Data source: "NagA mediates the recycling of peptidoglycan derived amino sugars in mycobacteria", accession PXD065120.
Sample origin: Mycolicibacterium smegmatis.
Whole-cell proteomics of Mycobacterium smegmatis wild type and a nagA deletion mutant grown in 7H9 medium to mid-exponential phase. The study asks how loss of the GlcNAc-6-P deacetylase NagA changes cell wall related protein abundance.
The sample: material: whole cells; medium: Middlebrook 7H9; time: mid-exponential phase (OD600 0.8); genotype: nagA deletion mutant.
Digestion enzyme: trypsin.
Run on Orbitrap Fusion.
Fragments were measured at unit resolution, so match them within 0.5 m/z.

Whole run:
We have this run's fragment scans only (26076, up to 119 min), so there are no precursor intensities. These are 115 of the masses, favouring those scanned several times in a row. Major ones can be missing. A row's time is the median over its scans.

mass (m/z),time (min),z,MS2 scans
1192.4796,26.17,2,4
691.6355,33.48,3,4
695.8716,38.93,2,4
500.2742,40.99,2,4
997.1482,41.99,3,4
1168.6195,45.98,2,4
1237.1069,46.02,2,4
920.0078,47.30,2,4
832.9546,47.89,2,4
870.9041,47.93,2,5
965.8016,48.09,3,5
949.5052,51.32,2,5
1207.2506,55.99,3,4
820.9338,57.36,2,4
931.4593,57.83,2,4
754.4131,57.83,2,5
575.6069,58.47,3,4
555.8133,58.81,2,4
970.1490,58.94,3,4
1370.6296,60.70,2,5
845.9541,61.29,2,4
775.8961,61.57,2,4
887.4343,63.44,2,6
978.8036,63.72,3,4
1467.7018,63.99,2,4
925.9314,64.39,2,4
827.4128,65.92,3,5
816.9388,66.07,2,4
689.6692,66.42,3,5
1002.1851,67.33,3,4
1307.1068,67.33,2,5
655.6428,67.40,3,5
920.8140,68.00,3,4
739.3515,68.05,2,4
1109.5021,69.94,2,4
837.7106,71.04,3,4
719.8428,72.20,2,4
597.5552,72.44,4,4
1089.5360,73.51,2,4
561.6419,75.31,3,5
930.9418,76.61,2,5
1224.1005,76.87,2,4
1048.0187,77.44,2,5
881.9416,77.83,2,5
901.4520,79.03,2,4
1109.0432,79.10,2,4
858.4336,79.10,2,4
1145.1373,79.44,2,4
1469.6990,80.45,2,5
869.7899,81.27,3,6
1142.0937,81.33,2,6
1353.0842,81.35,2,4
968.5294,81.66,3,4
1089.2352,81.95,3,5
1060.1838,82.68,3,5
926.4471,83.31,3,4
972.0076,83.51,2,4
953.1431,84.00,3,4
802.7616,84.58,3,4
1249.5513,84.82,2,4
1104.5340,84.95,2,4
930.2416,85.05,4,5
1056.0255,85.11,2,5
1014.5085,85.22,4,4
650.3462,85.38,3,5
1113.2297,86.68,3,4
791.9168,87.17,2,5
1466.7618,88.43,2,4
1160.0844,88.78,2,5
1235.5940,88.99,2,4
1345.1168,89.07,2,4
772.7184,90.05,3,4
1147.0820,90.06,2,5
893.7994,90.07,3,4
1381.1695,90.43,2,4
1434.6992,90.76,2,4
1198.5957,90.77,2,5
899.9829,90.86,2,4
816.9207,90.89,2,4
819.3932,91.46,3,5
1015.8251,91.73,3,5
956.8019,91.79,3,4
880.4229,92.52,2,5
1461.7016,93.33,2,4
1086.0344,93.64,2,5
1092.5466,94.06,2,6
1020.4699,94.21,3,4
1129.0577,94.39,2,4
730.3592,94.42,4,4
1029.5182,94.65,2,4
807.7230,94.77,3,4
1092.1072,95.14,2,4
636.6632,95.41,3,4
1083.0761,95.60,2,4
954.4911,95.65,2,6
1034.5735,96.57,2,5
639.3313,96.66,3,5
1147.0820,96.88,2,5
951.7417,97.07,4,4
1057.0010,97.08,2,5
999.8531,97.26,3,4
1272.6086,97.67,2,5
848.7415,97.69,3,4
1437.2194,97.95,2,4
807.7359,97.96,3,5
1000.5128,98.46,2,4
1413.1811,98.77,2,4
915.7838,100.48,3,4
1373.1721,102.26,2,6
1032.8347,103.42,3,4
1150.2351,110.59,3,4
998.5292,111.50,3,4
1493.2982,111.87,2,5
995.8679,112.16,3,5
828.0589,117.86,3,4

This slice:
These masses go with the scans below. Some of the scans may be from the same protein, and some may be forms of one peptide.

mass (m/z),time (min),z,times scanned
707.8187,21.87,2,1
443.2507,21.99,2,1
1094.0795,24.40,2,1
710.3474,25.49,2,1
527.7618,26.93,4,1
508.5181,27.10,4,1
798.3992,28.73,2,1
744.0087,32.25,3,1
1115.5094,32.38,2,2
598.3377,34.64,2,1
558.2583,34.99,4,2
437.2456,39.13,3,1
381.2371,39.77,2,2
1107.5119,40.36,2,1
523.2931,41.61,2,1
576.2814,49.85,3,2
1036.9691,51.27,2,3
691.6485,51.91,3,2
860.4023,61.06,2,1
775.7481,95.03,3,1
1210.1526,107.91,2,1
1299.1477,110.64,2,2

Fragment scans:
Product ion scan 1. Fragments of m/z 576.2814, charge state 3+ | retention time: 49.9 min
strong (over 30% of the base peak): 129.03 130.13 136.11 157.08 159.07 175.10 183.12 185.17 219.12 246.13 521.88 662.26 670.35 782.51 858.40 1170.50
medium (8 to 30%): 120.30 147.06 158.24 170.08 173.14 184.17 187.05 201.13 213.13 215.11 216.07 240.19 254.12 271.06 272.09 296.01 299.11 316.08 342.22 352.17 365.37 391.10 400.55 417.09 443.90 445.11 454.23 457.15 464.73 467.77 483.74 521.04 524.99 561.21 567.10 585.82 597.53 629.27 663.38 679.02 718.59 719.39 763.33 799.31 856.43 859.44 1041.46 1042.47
Annotation: 157.08 (a2 or y1-H2O); 159.07 (W immonium); 175.10 (y1); 185.17 (b2); 246.13 (y2); 254.12 (b3-H2O); 272.09 (b3); 464.73 (b10^2 or y8^2); 483.74 (y9-H2O^2); 561.21 (y4); 585.82 (y11^2); 662.26 (y5); 679.02 (y12^2); 799.31 (y6); 856.43 (y7); 1041.46 (y10); 1170.50 (y11)
Plausible peptides:
- LASVWEGGAGHTWEAR (high)
From: Beta-1,3-glucanase (MSMEI_5199, I7FS33)

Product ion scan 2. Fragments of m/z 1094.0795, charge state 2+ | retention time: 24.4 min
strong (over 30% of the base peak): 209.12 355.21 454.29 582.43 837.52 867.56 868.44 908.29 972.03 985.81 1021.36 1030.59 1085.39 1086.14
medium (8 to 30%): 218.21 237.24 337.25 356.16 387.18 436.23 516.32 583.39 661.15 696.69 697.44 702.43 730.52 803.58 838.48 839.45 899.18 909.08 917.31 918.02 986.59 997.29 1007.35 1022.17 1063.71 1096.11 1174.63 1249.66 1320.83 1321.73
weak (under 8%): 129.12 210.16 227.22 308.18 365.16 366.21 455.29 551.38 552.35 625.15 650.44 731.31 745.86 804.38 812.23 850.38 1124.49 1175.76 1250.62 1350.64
Annotation: 218.21 (y2); 337.25 (y3-H2O); 355.21 (y3); 356.16 (y3 13C); 387.18 (b3); 436.23 (y4-H2O); 454.29 (y4); 455.29 (y4 13C); 516.32 (b4); 582.43 (y5); 583.39 (y5 13C); 661.15 (y13^2 or b12^2); 696.69 (b13^2); 697.44 (y6); 702.43 (a6); 730.52 (b6); 745.86 (b14^2); 803.58 (b15^2); 839.45 (a7); 850.38 (b7-NH3); 867.56 (y8); 868.44 (y8 13C); 917.31 (b17^2); 985.81 (b18^2); 1021.36 (b19^2); 1063.71 (b9); 1085.39 (p-H2O^2); 1249.66 (b11); 1250.62 (b11 13C); 1320.83 (y13); 1321.73 (y13 13C)
Plausible peptides:
- RTEETLHPVGEAAVDKVHAK (high)
From: Propionyl-CoA carboxylase beta chain (MSMEG_1813, A0QTE7)

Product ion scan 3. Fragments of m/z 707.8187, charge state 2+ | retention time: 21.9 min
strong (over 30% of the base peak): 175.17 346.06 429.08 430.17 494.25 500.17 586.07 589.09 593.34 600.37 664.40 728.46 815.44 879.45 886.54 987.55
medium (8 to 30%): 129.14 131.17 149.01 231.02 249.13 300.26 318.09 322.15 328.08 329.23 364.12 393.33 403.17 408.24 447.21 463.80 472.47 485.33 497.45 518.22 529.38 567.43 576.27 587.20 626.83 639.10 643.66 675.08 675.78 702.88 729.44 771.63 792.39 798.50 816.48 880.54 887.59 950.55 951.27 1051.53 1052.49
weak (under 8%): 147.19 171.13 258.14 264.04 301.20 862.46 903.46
Annotation: 175.17 (y1); 322.15 (y2); 346.06 (b3-H2O); 364.12 (b3); 393.33 (y3); 447.21 (b4-H2O); 494.25 (y4); 518.22 (b5-H2O); 576.27 (y5-NH3); 593.34 (y5); 664.40 (y6); 792.39 (y7); 862.46 (y8-NH3); 879.45 (y8); 880.54 (y8 13C); 903.46 (b9-H2O); 950.55 (y9); 1051.53 (y10); 1052.49 (y10 13C)
Plausible peptides:
- ESM(+15.99)TASQAVTAM(+15.99)R (high)
From: Glycerate kinase (MSMEG_2528, A0QVC7)

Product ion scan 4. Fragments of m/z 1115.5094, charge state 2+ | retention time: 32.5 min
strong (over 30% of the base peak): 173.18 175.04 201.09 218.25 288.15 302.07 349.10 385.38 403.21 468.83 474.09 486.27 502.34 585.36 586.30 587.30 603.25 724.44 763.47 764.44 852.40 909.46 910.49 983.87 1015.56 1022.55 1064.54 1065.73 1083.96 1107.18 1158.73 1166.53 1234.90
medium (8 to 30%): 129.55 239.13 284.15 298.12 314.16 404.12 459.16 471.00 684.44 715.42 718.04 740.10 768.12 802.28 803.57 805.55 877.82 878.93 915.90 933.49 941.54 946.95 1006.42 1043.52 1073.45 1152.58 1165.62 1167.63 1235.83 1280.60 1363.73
Annotation: 173.18 (a2); 201.09 (b2); 218.25 (y2); 284.15 (b3-H2O); 302.07 (b3); 349.10 (y3); 486.27 (y4); 587.30 (y5); 603.25 (b6); 684.44 (b7-H2O); 724.44 (y6); 805.55 (y15-H2O^2); 852.40 (y8); 909.46 (y9); 941.54 (b18^2); 1015.56 (y19^2); 1022.55 (y10); 1280.60 (y12)
Plausible peptides:
- TVTGEDVTM(+15.99)EELGGAHTHMAK (high)
From: Propionyl-CoA carboxylase beta chain (MSMEG_1813, A0QTE7)

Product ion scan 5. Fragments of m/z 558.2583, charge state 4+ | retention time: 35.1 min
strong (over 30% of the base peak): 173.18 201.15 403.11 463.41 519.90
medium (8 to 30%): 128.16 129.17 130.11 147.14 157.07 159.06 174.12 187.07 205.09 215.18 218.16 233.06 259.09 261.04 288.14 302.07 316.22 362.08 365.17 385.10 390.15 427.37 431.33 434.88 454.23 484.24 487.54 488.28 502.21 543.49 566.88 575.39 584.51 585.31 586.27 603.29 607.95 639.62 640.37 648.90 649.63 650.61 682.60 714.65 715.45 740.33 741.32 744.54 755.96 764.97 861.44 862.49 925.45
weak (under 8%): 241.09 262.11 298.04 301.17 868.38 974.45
Annotation: 147.14 (y1); 173.18 (a2); 201.15 (b2); 218.16 (y2); 365.17 (y3); 434.88 (y8^2); 463.41 (y9^2); 484.24 (y4-H2O); 488.28 (b5); 502.21 (y4); 519.90 (y10^2); 584.51 (y11^2); 585.31 (b6-H2O or y5-H2O); 603.29 (y5 or b6); 648.90 (y12^2); 714.65 (y13^2); 740.33 (y6); 764.97 (y14^2); 868.38 (y8); 925.45 (y9)
Plausible peptides:
- TVTGEDVTMEELGGAHTHM(+15.99)AK (high)
From: Propionyl-CoA carboxylase beta chain (MSMEG_1813, A0QTE7)

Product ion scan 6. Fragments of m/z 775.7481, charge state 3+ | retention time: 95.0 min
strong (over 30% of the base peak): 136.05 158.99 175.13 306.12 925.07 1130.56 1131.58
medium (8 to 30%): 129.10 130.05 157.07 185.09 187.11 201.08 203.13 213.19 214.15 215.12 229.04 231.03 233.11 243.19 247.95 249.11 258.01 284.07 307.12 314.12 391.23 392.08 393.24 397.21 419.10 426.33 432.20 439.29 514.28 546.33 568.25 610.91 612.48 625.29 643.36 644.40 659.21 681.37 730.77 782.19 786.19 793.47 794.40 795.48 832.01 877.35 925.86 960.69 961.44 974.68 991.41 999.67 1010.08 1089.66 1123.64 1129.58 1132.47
Annotation: no ion series assigned
Plausible peptides: no peptide assigned

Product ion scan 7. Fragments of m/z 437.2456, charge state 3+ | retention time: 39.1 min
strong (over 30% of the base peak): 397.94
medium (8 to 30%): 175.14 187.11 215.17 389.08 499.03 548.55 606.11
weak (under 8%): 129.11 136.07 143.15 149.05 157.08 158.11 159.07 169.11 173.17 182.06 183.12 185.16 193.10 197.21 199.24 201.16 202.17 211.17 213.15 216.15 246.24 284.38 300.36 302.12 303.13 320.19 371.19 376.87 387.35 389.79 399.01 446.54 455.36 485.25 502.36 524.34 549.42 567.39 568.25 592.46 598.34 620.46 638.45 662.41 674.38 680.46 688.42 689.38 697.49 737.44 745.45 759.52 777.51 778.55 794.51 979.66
Annotation: 157.08 (y1-H2O); 175.14 (y1); 187.11 (a2); 215.17 (b2); 371.19 (y3); 389.08 (y7-H2O^2 or y7-NH3^2); 397.94 (y7^2); 455.36 (y8^2); 499.03 (y9^2); 548.55 (y10^2); 567.39 (y5-NH3); 606.11 (y11^2); 697.49 (y6); 794.51 (y7)
Plausible peptides:
- VDVSDPLGRPVR (high)
From: Glycerate kinase (MSMEG_2528, A0QVC7)

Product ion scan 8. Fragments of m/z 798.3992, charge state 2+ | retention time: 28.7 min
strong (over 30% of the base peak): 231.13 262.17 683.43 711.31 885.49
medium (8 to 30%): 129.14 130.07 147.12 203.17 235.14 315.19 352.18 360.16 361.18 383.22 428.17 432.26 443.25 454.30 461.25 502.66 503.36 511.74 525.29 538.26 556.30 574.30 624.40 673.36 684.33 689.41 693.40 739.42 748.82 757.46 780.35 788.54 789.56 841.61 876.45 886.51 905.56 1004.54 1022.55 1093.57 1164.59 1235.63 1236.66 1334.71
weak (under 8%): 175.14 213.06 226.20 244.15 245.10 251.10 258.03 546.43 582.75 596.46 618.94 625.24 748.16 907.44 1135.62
Annotation: 129.14 (y1-H2O); 147.12 (y1); 203.17 (a2); 213.06 (b2-H2O); 231.13 (b2); 244.15 (y2-H2O); 262.17 (y2); 360.16 (b3); 361.18 (y3); 432.26 (y4); 443.25 (b4-H2O); 454.30 (b8^2); 461.25 (b4); 503.36 (y5); 511.74 (y10^2); 546.43 (a5); 556.30 (b5-H2O); 574.30 (b5); 582.75 (b11^2); 618.94 (y12^2); 683.43 (y13^2); 689.41 (y7); 693.40 (b6-H2O); 711.31 (b6); 748.16 (y14^2); 788.54 (y8); 789.56 (p-H2O^2); 885.49 (y9); 886.51 (y9 13C); 907.44 (b8); 1004.54 (y10-H2O); 1022.55 (y10); 1093.57 (b10); 1135.62 (y11); 1164.59 (b11); 1235.63 (b12); 1236.66 (y12); 1334.71 (b13)
Plausible peptides:
- TEETLHPVGEAAVDK (high)
From: Propionyl-CoA carboxylase beta chain (MSMEG_1813, A0QTE7)

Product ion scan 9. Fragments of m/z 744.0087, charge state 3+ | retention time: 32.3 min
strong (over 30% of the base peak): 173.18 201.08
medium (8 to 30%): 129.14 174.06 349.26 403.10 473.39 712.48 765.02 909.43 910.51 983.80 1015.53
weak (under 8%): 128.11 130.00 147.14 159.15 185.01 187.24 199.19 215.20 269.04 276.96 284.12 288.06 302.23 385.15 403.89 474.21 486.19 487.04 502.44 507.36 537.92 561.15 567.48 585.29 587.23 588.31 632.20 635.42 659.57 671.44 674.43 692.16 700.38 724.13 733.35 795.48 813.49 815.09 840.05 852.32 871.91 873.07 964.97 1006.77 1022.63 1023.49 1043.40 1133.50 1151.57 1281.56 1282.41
The same neutral mass as scan 4, in a different charge state and at about the same time. Recurring here: that scan's b3, y3, y4, y5, y8, y9, y10 and y19^2.
Annotation: 129.14 (y1-H2O); 147.14 (y1); 173.18 (a2); 201.08 (b2); 284.12 (b3-H2O); 302.23 (b3); 349.26 (y3); 486.19 (y4); 585.29 (b6-H2O); 587.23 (y5); 765.02 (y14^2); 795.48 (y7); 852.32 (y8); 871.91 (y16^2); 909.43 (y9); 910.51 (y9 13C); 964.97 (y18^2); 1015.53 (y19^2); 1022.63 (y10); 1023.49 (y10 13C); 1151.57 (y11)
Plausible peptides:
- TVTGEDVTM(+15.99)EELGGAHTHMAK (high)
From: Propionyl-CoA carboxylase beta chain (MSMEG_1813, A0QTE7)

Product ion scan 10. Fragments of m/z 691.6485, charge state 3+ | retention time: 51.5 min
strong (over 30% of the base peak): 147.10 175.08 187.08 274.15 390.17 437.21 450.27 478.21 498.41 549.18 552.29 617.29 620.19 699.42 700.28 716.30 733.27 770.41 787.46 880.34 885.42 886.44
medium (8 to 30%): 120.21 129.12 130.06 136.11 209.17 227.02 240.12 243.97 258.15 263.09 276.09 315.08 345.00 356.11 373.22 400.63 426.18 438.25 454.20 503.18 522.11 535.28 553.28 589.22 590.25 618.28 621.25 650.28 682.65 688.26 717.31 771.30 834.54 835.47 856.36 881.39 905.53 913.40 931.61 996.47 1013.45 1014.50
Annotation: 120.21 (F immonium); 136.11 (Y immonium); 175.08 (y1); 274.15 (y2); 426.18 (a5); 437.21 (y3); 438.25 (y3 13C); 454.20 (b5); 535.28 (y4-NH3); 552.29 (y4); 553.28 (y4 13C); 617.29 (b6); 618.28 (b6 13C); 688.26 (b14^2 or a7); 699.42 (y5); 700.28 (y5 13C); 716.30 (b7); 717.31 (b7 13C); 770.41 (y6); 771.30 (y6 13C); 787.46 (b8); 856.36 (b9-H2O); 885.42 (y7); 886.44 (y7 13C); 905.53 (y16-H2O^2); 913.40 (b10-H2O); 996.47 (y8-NH3); 1013.45 (y8)
Plausible peptides:
- SGTAHYVASGEQDAFDYVR (high)
From: Propionyl-CoA carboxylase beta chain (MSMEG_1813, A0QTE7)

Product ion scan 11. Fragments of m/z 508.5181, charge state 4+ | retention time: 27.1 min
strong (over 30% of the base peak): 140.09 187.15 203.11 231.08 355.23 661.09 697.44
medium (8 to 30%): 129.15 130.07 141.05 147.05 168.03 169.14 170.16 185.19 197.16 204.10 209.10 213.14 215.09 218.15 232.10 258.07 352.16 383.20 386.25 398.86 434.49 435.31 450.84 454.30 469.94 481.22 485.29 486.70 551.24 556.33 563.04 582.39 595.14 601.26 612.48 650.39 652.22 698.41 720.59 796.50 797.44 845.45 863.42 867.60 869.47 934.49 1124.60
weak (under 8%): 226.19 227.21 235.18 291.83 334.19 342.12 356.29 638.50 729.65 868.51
Against scan 2, this peptide measures about 156.10 Da lighter. The peaks in common include that scan's y2, y3, y4, y5, y6 and y8. Moved by the same mass: that scan's b3 to 231.08 (b2 here).
Annotation: 129.15 (y1-H2O); 147.05 (y1); 203.11 (a2); 213.14 (b2-H2O); 218.15 (y2); 231.08 (b2); 291.83 (y5^2); 342.12 (b3-H2O); 355.23 (y3); 398.86 (y7^2); 434.49 (y8^2); 454.30 (y4); 469.94 (y9^2); 556.33 (b5-H2O); 563.04 (y11^2); 582.39 (y5); 601.26 (y17^3); 612.48 (y12^2); 661.09 (y13^2); 697.44 (y6); 698.41 (y6 13C); 720.59 (y14-H2O^2); 729.65 (y14^2); 796.50 (y7); 797.44 (y7 13C); 867.60 (y8); 868.51 (y8 13C); 1124.60 (y11)
Plausible peptides:
- TEETLHPVGEAAVDKVHAK (high)
From: Propionyl-CoA carboxylase beta chain (MSMEG_1813, A0QTE7)

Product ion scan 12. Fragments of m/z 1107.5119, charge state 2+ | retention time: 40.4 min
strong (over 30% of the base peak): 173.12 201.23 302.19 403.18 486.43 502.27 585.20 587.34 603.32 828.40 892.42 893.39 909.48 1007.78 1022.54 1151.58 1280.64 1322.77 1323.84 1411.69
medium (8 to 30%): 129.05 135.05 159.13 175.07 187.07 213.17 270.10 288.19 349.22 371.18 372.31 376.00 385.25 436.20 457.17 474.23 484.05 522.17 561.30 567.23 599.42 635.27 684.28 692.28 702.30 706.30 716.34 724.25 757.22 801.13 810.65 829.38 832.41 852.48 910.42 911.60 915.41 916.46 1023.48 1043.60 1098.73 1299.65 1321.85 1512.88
Compared with scan 5, this peptide measures about 15.99 Da lighter. Recurring here: that scan's b2. Moved by the same mass: scan 5's y3 to 349.22, y4 to 486.43, y6 to 724.25, y8 to 852.48, y9 to 909.48.
Annotation: 129.05 (y1-H2O); 173.12 (a2); 201.23 (b2); 302.19 (b3); 349.22 (y3); 486.43 (y4); 585.20 (b6-H2O); 587.34 (y5); 603.32 (b6); 684.28 (b7-H2O); 702.30 (b7); 706.30 (y13^2 or y6-H2O); 724.25 (y6); 852.48 (y8); 892.42 (y9-NH3); 893.39 (y9-NH3 13C); 909.48 (y9); 910.42 (y9 13C); 916.46 (b9-H2O); 1007.78 (y19^2); 1022.54 (y10); 1023.48 (y10 13C); 1098.73 (p-H2O^2); 1151.58 (y11); 1280.64 (y12); 1411.69 (y13); 1512.88 (y14)
Plausible peptides:
- TVTGEDVTMEELGGAHTHMAK (high)
From: Propionyl-CoA carboxylase beta chain (MSMEG_1813, A0QTE7)

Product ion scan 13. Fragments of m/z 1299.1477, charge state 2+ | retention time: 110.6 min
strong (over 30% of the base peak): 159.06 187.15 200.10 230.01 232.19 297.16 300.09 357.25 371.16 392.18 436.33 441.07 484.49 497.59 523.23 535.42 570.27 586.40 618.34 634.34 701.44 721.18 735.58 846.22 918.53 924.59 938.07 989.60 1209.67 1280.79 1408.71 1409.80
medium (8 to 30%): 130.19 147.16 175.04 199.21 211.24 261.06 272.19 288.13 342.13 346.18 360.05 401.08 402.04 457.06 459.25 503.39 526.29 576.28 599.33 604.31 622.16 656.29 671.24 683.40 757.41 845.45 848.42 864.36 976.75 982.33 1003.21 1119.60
Annotation: 175.04 (y1); 199.21 (a2); 232.19 (y2); 342.13 (b3); 436.33 (y4); 457.06 (b4); 535.42 (y5); 634.34 (y6); 683.40 (b6-H2O); 701.44 (b6); 848.42 (b7); 918.53 (y9); 989.60 (y10); 1119.60 (y21-H2O^2); 1209.67 (y12); 1280.79 (y13); 1408.71 (y14); 1409.80 (y14 13C)
Plausible peptides:
- ILDDDEFLEVQAGYAGNIVVGFGR (high)
From: Propionyl-CoA carboxylase beta chain (MSMEG_1813, A0QTE7)

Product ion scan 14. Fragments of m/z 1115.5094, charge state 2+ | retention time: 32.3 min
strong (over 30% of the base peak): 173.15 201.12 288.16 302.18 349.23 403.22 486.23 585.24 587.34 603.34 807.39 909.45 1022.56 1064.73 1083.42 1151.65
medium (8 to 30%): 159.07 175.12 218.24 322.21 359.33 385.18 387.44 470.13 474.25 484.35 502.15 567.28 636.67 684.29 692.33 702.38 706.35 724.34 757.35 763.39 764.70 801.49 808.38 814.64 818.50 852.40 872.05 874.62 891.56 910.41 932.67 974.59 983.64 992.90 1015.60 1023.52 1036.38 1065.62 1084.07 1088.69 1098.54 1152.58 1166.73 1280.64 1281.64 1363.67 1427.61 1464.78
The same precursor as scan 4 and at about the same time. Shared peaks include scan 4's y4, y5, y6, y8, y9, y10, y12 and y19^2.
Annotation: 173.15 (a2); 201.12 (b2); 218.24 (y2); 302.18 (b3); 349.23 (y3); 359.33 (b4); 486.23 (y4); 585.24 (b6-H2O); 587.34 (y5); 603.34 (b6); 684.29 (b7-H2O); 702.38 (b7); 706.35 (y6-H2O); 724.34 (y6); 814.64 (y15^2); 852.40 (y8); 872.05 (y16^2); 909.45 (y9); 910.41 (y9 13C); 1015.60 (y19^2); 1022.56 (y10); 1023.52 (y10 13C); 1151.65 (y11); 1152.58 (y11 13C); 1280.64 (y12); 1281.64 (y12 13C); 1427.61 (y13)
Plausible peptides:
- TVTGEDVTM(+15.99)EELGGAHTHMAK (high)
From: Propionyl-CoA carboxylase beta chain (MSMEG_1813, A0QTE7)

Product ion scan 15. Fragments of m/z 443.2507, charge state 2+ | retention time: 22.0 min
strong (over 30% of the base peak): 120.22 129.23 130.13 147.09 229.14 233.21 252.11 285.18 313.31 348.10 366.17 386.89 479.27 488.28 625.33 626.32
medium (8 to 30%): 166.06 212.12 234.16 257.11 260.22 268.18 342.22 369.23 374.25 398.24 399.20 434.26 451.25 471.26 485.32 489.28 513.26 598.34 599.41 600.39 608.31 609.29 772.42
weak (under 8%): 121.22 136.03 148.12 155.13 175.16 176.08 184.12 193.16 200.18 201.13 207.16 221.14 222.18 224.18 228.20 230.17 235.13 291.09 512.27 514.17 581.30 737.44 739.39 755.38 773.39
Annotation: 120.22 (F immonium); 147.09 (y1); 233.21 (a2); 260.22 (y2); 313.31 (y5^2); 374.25 (y3); 386.89 (y6^2); 398.24 (b3); 434.26 (p-H2O^2); 471.26 (y4-NH3); 488.28 (y4); 489.28 (y4 13C); 512.27 (b4); 598.34 (a5); 608.31 (b5-H2O or y5-NH3); 625.33 (y5); 739.39 (b6); 755.38 (y6-NH3); 772.42 (y6); 773.39 (y6 13C)
Plausible peptides:
- IFHNNIK (high)
From: Propionyl-CoA carboxylase beta chain (MSMEG_1813, A0QTE7)

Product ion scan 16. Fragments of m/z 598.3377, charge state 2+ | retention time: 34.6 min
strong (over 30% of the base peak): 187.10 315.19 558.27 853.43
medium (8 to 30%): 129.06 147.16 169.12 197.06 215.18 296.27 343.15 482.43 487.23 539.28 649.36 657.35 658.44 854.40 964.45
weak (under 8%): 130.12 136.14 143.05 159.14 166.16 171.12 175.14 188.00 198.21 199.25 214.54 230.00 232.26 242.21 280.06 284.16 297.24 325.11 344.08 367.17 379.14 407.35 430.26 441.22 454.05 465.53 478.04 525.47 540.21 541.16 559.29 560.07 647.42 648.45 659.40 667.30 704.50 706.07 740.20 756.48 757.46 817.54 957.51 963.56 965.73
Annotation: 129.06 (y1-H2O); 147.16 (y1); 187.10 (a2); 197.06 (b2-H2O); 215.18 (b2); 315.19 (y3 or a3); 325.11 (b3-H2O); 343.15 (b3); 430.26 (y4); 482.43 (y10-H2O^2); 487.23 (y5); 539.28 (b5); 558.27 (y6); 559.29 (y6 13C); 657.35 (y7); 658.44 (y7 13C); 756.48 (y8); 757.46 (y8 13C); 853.43 (y9); 854.40 (y9 13C); 963.56 (y10-H2O); 964.45 (y10-NH3)
Plausible peptides:
- TLQPVVAGDPAK (high)
From: Antibiotic biosynthesis monooxygenase (MSMEI_2623, I7G754)

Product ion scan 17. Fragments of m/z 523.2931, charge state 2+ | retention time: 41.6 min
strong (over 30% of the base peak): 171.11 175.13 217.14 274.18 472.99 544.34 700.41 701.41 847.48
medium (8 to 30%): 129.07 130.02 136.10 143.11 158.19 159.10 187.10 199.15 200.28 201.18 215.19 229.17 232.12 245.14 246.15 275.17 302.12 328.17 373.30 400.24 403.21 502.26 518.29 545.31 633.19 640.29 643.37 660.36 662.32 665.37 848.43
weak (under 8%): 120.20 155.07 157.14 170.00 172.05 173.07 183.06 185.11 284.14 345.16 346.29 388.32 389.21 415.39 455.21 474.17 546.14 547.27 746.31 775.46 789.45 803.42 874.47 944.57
Annotation: 120.20 (F immonium); 157.14 (y1-H2O); 158.19 (y1-NH3); 171.11 (a2); 175.13 (y1); 199.15 (b2); 229.17 (y2-NH3); 246.15 (y2); 328.17 (b3-H2O or y3-NH3); 345.16 (y3); 346.29 (b3); 403.21 (b4); 455.21 (y4-H2O); 472.99 (y9^2); 502.26 (b5); 544.34 (y5); 545.31 (y5 13C); 643.37 (y6); 700.41 (y7); 847.48 (y8); 848.43 (y8 13C); 944.57 (y9)
Plausible peptides:
- TPFGVAQVAR (high)
From: Glycerate kinase (MSMEG_2528, A0QVC7)

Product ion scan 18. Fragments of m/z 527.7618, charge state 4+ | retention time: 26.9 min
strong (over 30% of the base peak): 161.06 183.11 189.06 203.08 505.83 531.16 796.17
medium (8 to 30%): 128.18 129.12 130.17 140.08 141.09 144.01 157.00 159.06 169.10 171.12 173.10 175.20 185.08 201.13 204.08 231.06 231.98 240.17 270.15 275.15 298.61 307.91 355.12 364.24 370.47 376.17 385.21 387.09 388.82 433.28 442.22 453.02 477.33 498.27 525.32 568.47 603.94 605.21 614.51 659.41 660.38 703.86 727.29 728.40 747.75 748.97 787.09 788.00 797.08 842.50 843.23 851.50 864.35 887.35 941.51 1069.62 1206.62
Annotation: 129.12 (y1-H2O); 161.06 (a2); 171.12 (b2-H2O); 189.06 (b2); 204.08 (y2); 270.15 (b3-H2O); 275.15 (y3); 364.24 (y7^2); 376.17 (y4); 477.33 (y5); 531.16 (y15^3); 603.94 (y11^2); 659.41 (y12-H2O^2); 703.86 (y13^2); 727.29 (y7); 747.75 (b14^2 or y14^2); 796.17 (y15^2); 842.50 (y8); 851.50 (y16-H2O^2); 941.51 (y9); 1069.62 (y10); 1206.62 (y11)
Plausible peptides:
- TSVTEPSAEHQVDIHTTAGK (high)
From: Propionyl-CoA carboxylase beta chain (MSMEG_1813, A0QTE7)

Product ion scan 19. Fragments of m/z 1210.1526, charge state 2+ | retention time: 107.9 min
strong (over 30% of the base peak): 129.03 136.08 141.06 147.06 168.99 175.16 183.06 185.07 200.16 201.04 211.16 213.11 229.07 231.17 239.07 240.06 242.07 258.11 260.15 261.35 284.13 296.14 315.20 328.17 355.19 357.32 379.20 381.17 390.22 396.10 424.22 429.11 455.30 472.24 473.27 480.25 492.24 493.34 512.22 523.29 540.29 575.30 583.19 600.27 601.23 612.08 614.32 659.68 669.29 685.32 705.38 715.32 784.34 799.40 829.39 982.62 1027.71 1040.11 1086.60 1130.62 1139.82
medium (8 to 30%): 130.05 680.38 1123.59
Annotation: 129.03 (y1-H2O); 147.06 (y1); 211.16 (a2); 239.07 (b2); 260.15 (y2); 296.14 (b3); 424.22 (b5); 472.24 (y4); 473.27 (y4 13C); 600.27 (y6); 705.38 (b8); 715.32 (y7); 829.39 (y17^2)
Plausible peptides:
- THGGAPAIGALFGAIGSLLDGAPDIK (fairly high)
From: Antibiotic biosynthesis monooxygenase (MSMEI_2623, I7G754)

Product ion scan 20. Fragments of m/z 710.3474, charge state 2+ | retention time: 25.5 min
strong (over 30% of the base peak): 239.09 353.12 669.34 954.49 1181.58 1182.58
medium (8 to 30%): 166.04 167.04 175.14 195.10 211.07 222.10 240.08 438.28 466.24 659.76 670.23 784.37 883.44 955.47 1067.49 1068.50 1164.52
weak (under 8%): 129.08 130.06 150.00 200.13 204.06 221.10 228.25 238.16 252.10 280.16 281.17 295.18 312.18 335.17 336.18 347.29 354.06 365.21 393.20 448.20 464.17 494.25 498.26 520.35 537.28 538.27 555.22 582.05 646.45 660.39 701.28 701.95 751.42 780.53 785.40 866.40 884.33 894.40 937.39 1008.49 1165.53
Annotation: 175.14 (y1); 211.07 (a2); 221.10 (b2-H2O); 222.10 (b2-NH3); 239.09 (b2); 295.18 (y2-NH3); 312.18 (y2); 335.17 (b3-H2O); 353.12 (b3); 354.06 (b3 13C); 438.28 (a4); 448.20 (b4-H2O); 466.24 (b4); 498.26 (y3); 520.35 (b5-NH3); 555.22 (y4); 659.76 (y11^2); 669.34 (y5); 670.23 (y5 13C); 751.42 (b7); 784.37 (y6); 785.40 (y6 13C); 866.40 (y7-NH3); 883.44 (y7); 884.33 (y7 13C); 937.39 (y8-NH3); 954.49 (y8); 955.47 (y8 13C); 1067.49 (y9); 1068.50 (y9 13C); 1164.52 (y10-NH3); 1165.53 (y10-NH3 13C); 1181.58 (y10); 1182.58 (y10 13C)
Plausible peptides:
- THNIAVDNGWHR (high)
From: Beta-1,3-glucanase (MSMEI_5199, I7FS33)

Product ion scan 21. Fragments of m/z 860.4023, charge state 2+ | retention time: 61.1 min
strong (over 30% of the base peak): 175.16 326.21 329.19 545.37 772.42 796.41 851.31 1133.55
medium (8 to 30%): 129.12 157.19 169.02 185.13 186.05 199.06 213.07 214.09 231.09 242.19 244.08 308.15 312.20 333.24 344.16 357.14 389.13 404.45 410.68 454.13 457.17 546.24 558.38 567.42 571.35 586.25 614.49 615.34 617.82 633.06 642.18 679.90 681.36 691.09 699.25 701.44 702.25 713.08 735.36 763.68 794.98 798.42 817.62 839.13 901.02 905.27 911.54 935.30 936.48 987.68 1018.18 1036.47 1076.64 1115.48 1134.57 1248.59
Annotation: 157.19 (y1-H2O); 175.16 (y1); 213.07 (b2-H2O); 231.09 (b2); 312.20 (y3-NH3); 326.21 (b3-H2O); 329.19 (y3); 344.16 (b3); 457.17 (y4); 567.42 (y9^2); 586.25 (y5); 772.42 (y6); 851.31 (p-H2O^2); 1036.47 (y8); 1133.55 (y9); 1248.59 (y10)
Plausible peptides:
- ETIQDPTYWEQPGR (high)
From: Beta-1,3-glucanase (MSMEI_5199, I7FS33)

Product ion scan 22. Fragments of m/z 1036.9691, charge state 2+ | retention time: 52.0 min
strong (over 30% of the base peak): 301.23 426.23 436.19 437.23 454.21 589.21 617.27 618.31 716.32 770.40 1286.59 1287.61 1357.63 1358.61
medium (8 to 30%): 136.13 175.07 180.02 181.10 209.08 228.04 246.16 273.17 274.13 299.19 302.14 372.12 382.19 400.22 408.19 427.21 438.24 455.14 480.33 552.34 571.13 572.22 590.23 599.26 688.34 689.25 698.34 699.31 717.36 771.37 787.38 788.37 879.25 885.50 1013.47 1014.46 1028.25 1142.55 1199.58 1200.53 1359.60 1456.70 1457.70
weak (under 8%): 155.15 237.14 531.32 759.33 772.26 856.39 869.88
The same neutral mass as scan 10, in a different charge state. The peaks in common include scan 10's b8, y1, y3, y4, y5, y6, y7 and y8.
Annotation: 136.13 (Y immonium); 175.07 (y1); 228.04 (b3-H2O); 246.16 (b3); 299.19 (b4-H2O); 426.23 (a5); 436.19 (b5-H2O); 437.23 (y3); 438.24 (y3 13C); 454.21 (b5); 455.14 (b5 13C); 552.34 (y4); 572.22 (y9^2); 589.21 (a6); 599.26 (b6-H2O); 617.27 (b6); 618.31 (b6 13C); 688.34 (a7); 698.34 (b7-H2O); 699.31 (y5); 716.32 (b7); 717.36 (b7 13C); 759.33 (a8); 770.40 (y6); 771.37 (y6 13C); 787.38 (b8); 856.39 (b9-H2O); 869.88 (y15-H2O^2); 885.50 (y7); 1013.47 (y8); 1028.25 (p-H2O^2); 1142.55 (y9); 1199.58 (y10); 1200.53 (y10 13C); 1286.59 (y11); 1287.61 (y11 13C); 1357.63 (y12); 1358.61 (y12 13C); 1456.70 (y13); 1457.70 (y13 13C)
Plausible peptides:
- SGTAHYVASGEQDAFDYVR (high)
From: Propionyl-CoA carboxylase beta chain (MSMEG_1813, A0QTE7)

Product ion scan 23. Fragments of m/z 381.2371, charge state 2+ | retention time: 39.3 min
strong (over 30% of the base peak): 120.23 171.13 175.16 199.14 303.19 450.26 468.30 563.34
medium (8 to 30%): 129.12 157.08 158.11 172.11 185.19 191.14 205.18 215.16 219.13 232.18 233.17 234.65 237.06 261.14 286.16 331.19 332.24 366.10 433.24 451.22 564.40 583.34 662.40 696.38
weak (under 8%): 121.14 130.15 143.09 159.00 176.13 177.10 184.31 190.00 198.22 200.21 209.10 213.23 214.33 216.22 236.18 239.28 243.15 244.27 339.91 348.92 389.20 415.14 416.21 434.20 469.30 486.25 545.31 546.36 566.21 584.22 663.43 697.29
Annotation: 120.23 (F immonium); 157.08 (y1-H2O); 158.11 (y1-NH3); 171.13 (a2); 175.16 (y1); 199.14 (b2); 215.16 (y2-NH3); 232.18 (y2); 286.16 (y3-NH3); 303.19 (y3); 433.24 (y4-NH3); 434.20 (y4-NH3 13C); 450.26 (y4); 451.22 (y4 13C); 545.31 (y5-H2O); 546.36 (y5-NH3); 563.34 (y5); 564.40 (y5 13C); 662.40 (y6); 663.43 (y6 13C)
Plausible peptides:
- VVIFAGR (high)
From: Glycerate kinase (MSMEG_2528, A0QVC7)

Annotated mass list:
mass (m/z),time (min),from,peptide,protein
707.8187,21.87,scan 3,ESM(+15.99)TASQAVTAM(+15.99)R,Glycerate kinase (A0QVC7)
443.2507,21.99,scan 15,IFHNNIK,Propionyl-CoA carboxylase beta chain (A0QTE7)
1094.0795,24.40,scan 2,RTEETLHPVGEAAVDKVHAK,Propionyl-CoA carboxylase beta chain (A0QTE7)
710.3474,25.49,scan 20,THNIAVDNGWHR,"Beta-1,3-glucanase (I7FS33)"
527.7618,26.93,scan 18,TSVTEPSAEHQVDIHTTAGK,Propionyl-CoA carboxylase beta chain (A0QTE7)
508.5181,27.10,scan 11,TEETLHPVGEAAVDKVHAK,Propionyl-CoA carboxylase beta chain (A0QTE7)
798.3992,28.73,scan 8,TEETLHPVGEAAVDK,Propionyl-CoA carboxylase beta chain (A0QTE7)
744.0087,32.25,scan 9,TVTGEDVTM(+15.99)EELGGAHTHMAK,Propionyl-CoA carboxylase beta chain (A0QTE7)
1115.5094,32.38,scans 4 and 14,TVTGEDVTM(+15.99)EELGGAHTHMAK,Propionyl-CoA carboxylase beta chain (A0QTE7)
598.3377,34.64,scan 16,TLQPVVAGDPAK,Antibiotic biosynthesis monooxygenase (I7G754)
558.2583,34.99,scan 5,TVTGEDVTMEELGGAHTHM(+15.99)AK,Propionyl-CoA carboxylase beta chain (A0QTE7)
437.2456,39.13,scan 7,VDVSDPLGRPVR,Glycerate kinase (A0QVC7)
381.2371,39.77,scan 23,VVIFAGR,Glycerate kinase (A0QVC7)
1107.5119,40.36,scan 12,TVTGEDVTMEELGGAHTHMAK,Propionyl-CoA carboxylase beta chain (A0QTE7)
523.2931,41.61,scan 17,TPFGVAQVAR,Glycerate kinase (A0QVC7)
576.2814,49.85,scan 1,LASVWEGGAGHTWEAR,"Beta-1,3-glucanase (I7FS33)"
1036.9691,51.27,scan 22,SGTAHYVASGEQDAFDYVR,Propionyl-CoA carboxylase beta chain (A0QTE7)
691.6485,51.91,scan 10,SGTAHYVASGEQDAFDYVR,Propionyl-CoA carboxylase beta chain (A0QTE7)
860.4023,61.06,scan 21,ETIQDPTYWEQPGR,"Beta-1,3-glucanase (I7FS33)"
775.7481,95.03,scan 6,not assigned,-
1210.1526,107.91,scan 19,THGGAPAIGALFGAIGSLLDGAPDIK,Antibiotic biosynthesis monooxygenase (I7G754)
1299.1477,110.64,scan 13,ILDDDEFLEVQAGYAGNIVVGFGR,Propionyl-CoA carboxylase beta chain (A0QTE7)

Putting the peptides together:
- Scans 1, 20 and 21: 3 peptides of Beta-1,3-glucanase (MSMEI_5199, I7FS33). These scans cover residues 107-120, 155-170 and 222-233 of its 309 residues.
- Scans 2, 4, 5, 8, 9, 10, 11, 12, 13, 14, 15, 18 and 22: 8 peptides of Propionyl-CoA carboxylase beta chain (MSMEG_1813, A0QTE7). These scans cover residues 2-21, 28-47, 163-169, 217-256 and 314-337 of its 542 residues.
- Scans 3, 7, 17 and 23: 4 peptides of Glycerate kinase (MSMEG_2528, A0QVC7). These scans cover residues 12-24, 63-74, 304-313 and 319-325 of its 374 residues.
- Scans 16 and 19: 2 peptides of Antibiotic biosynthesis monooxygenase (MSMEI_2623, I7G754). These scans cover residues 62-99 of its 104 residues.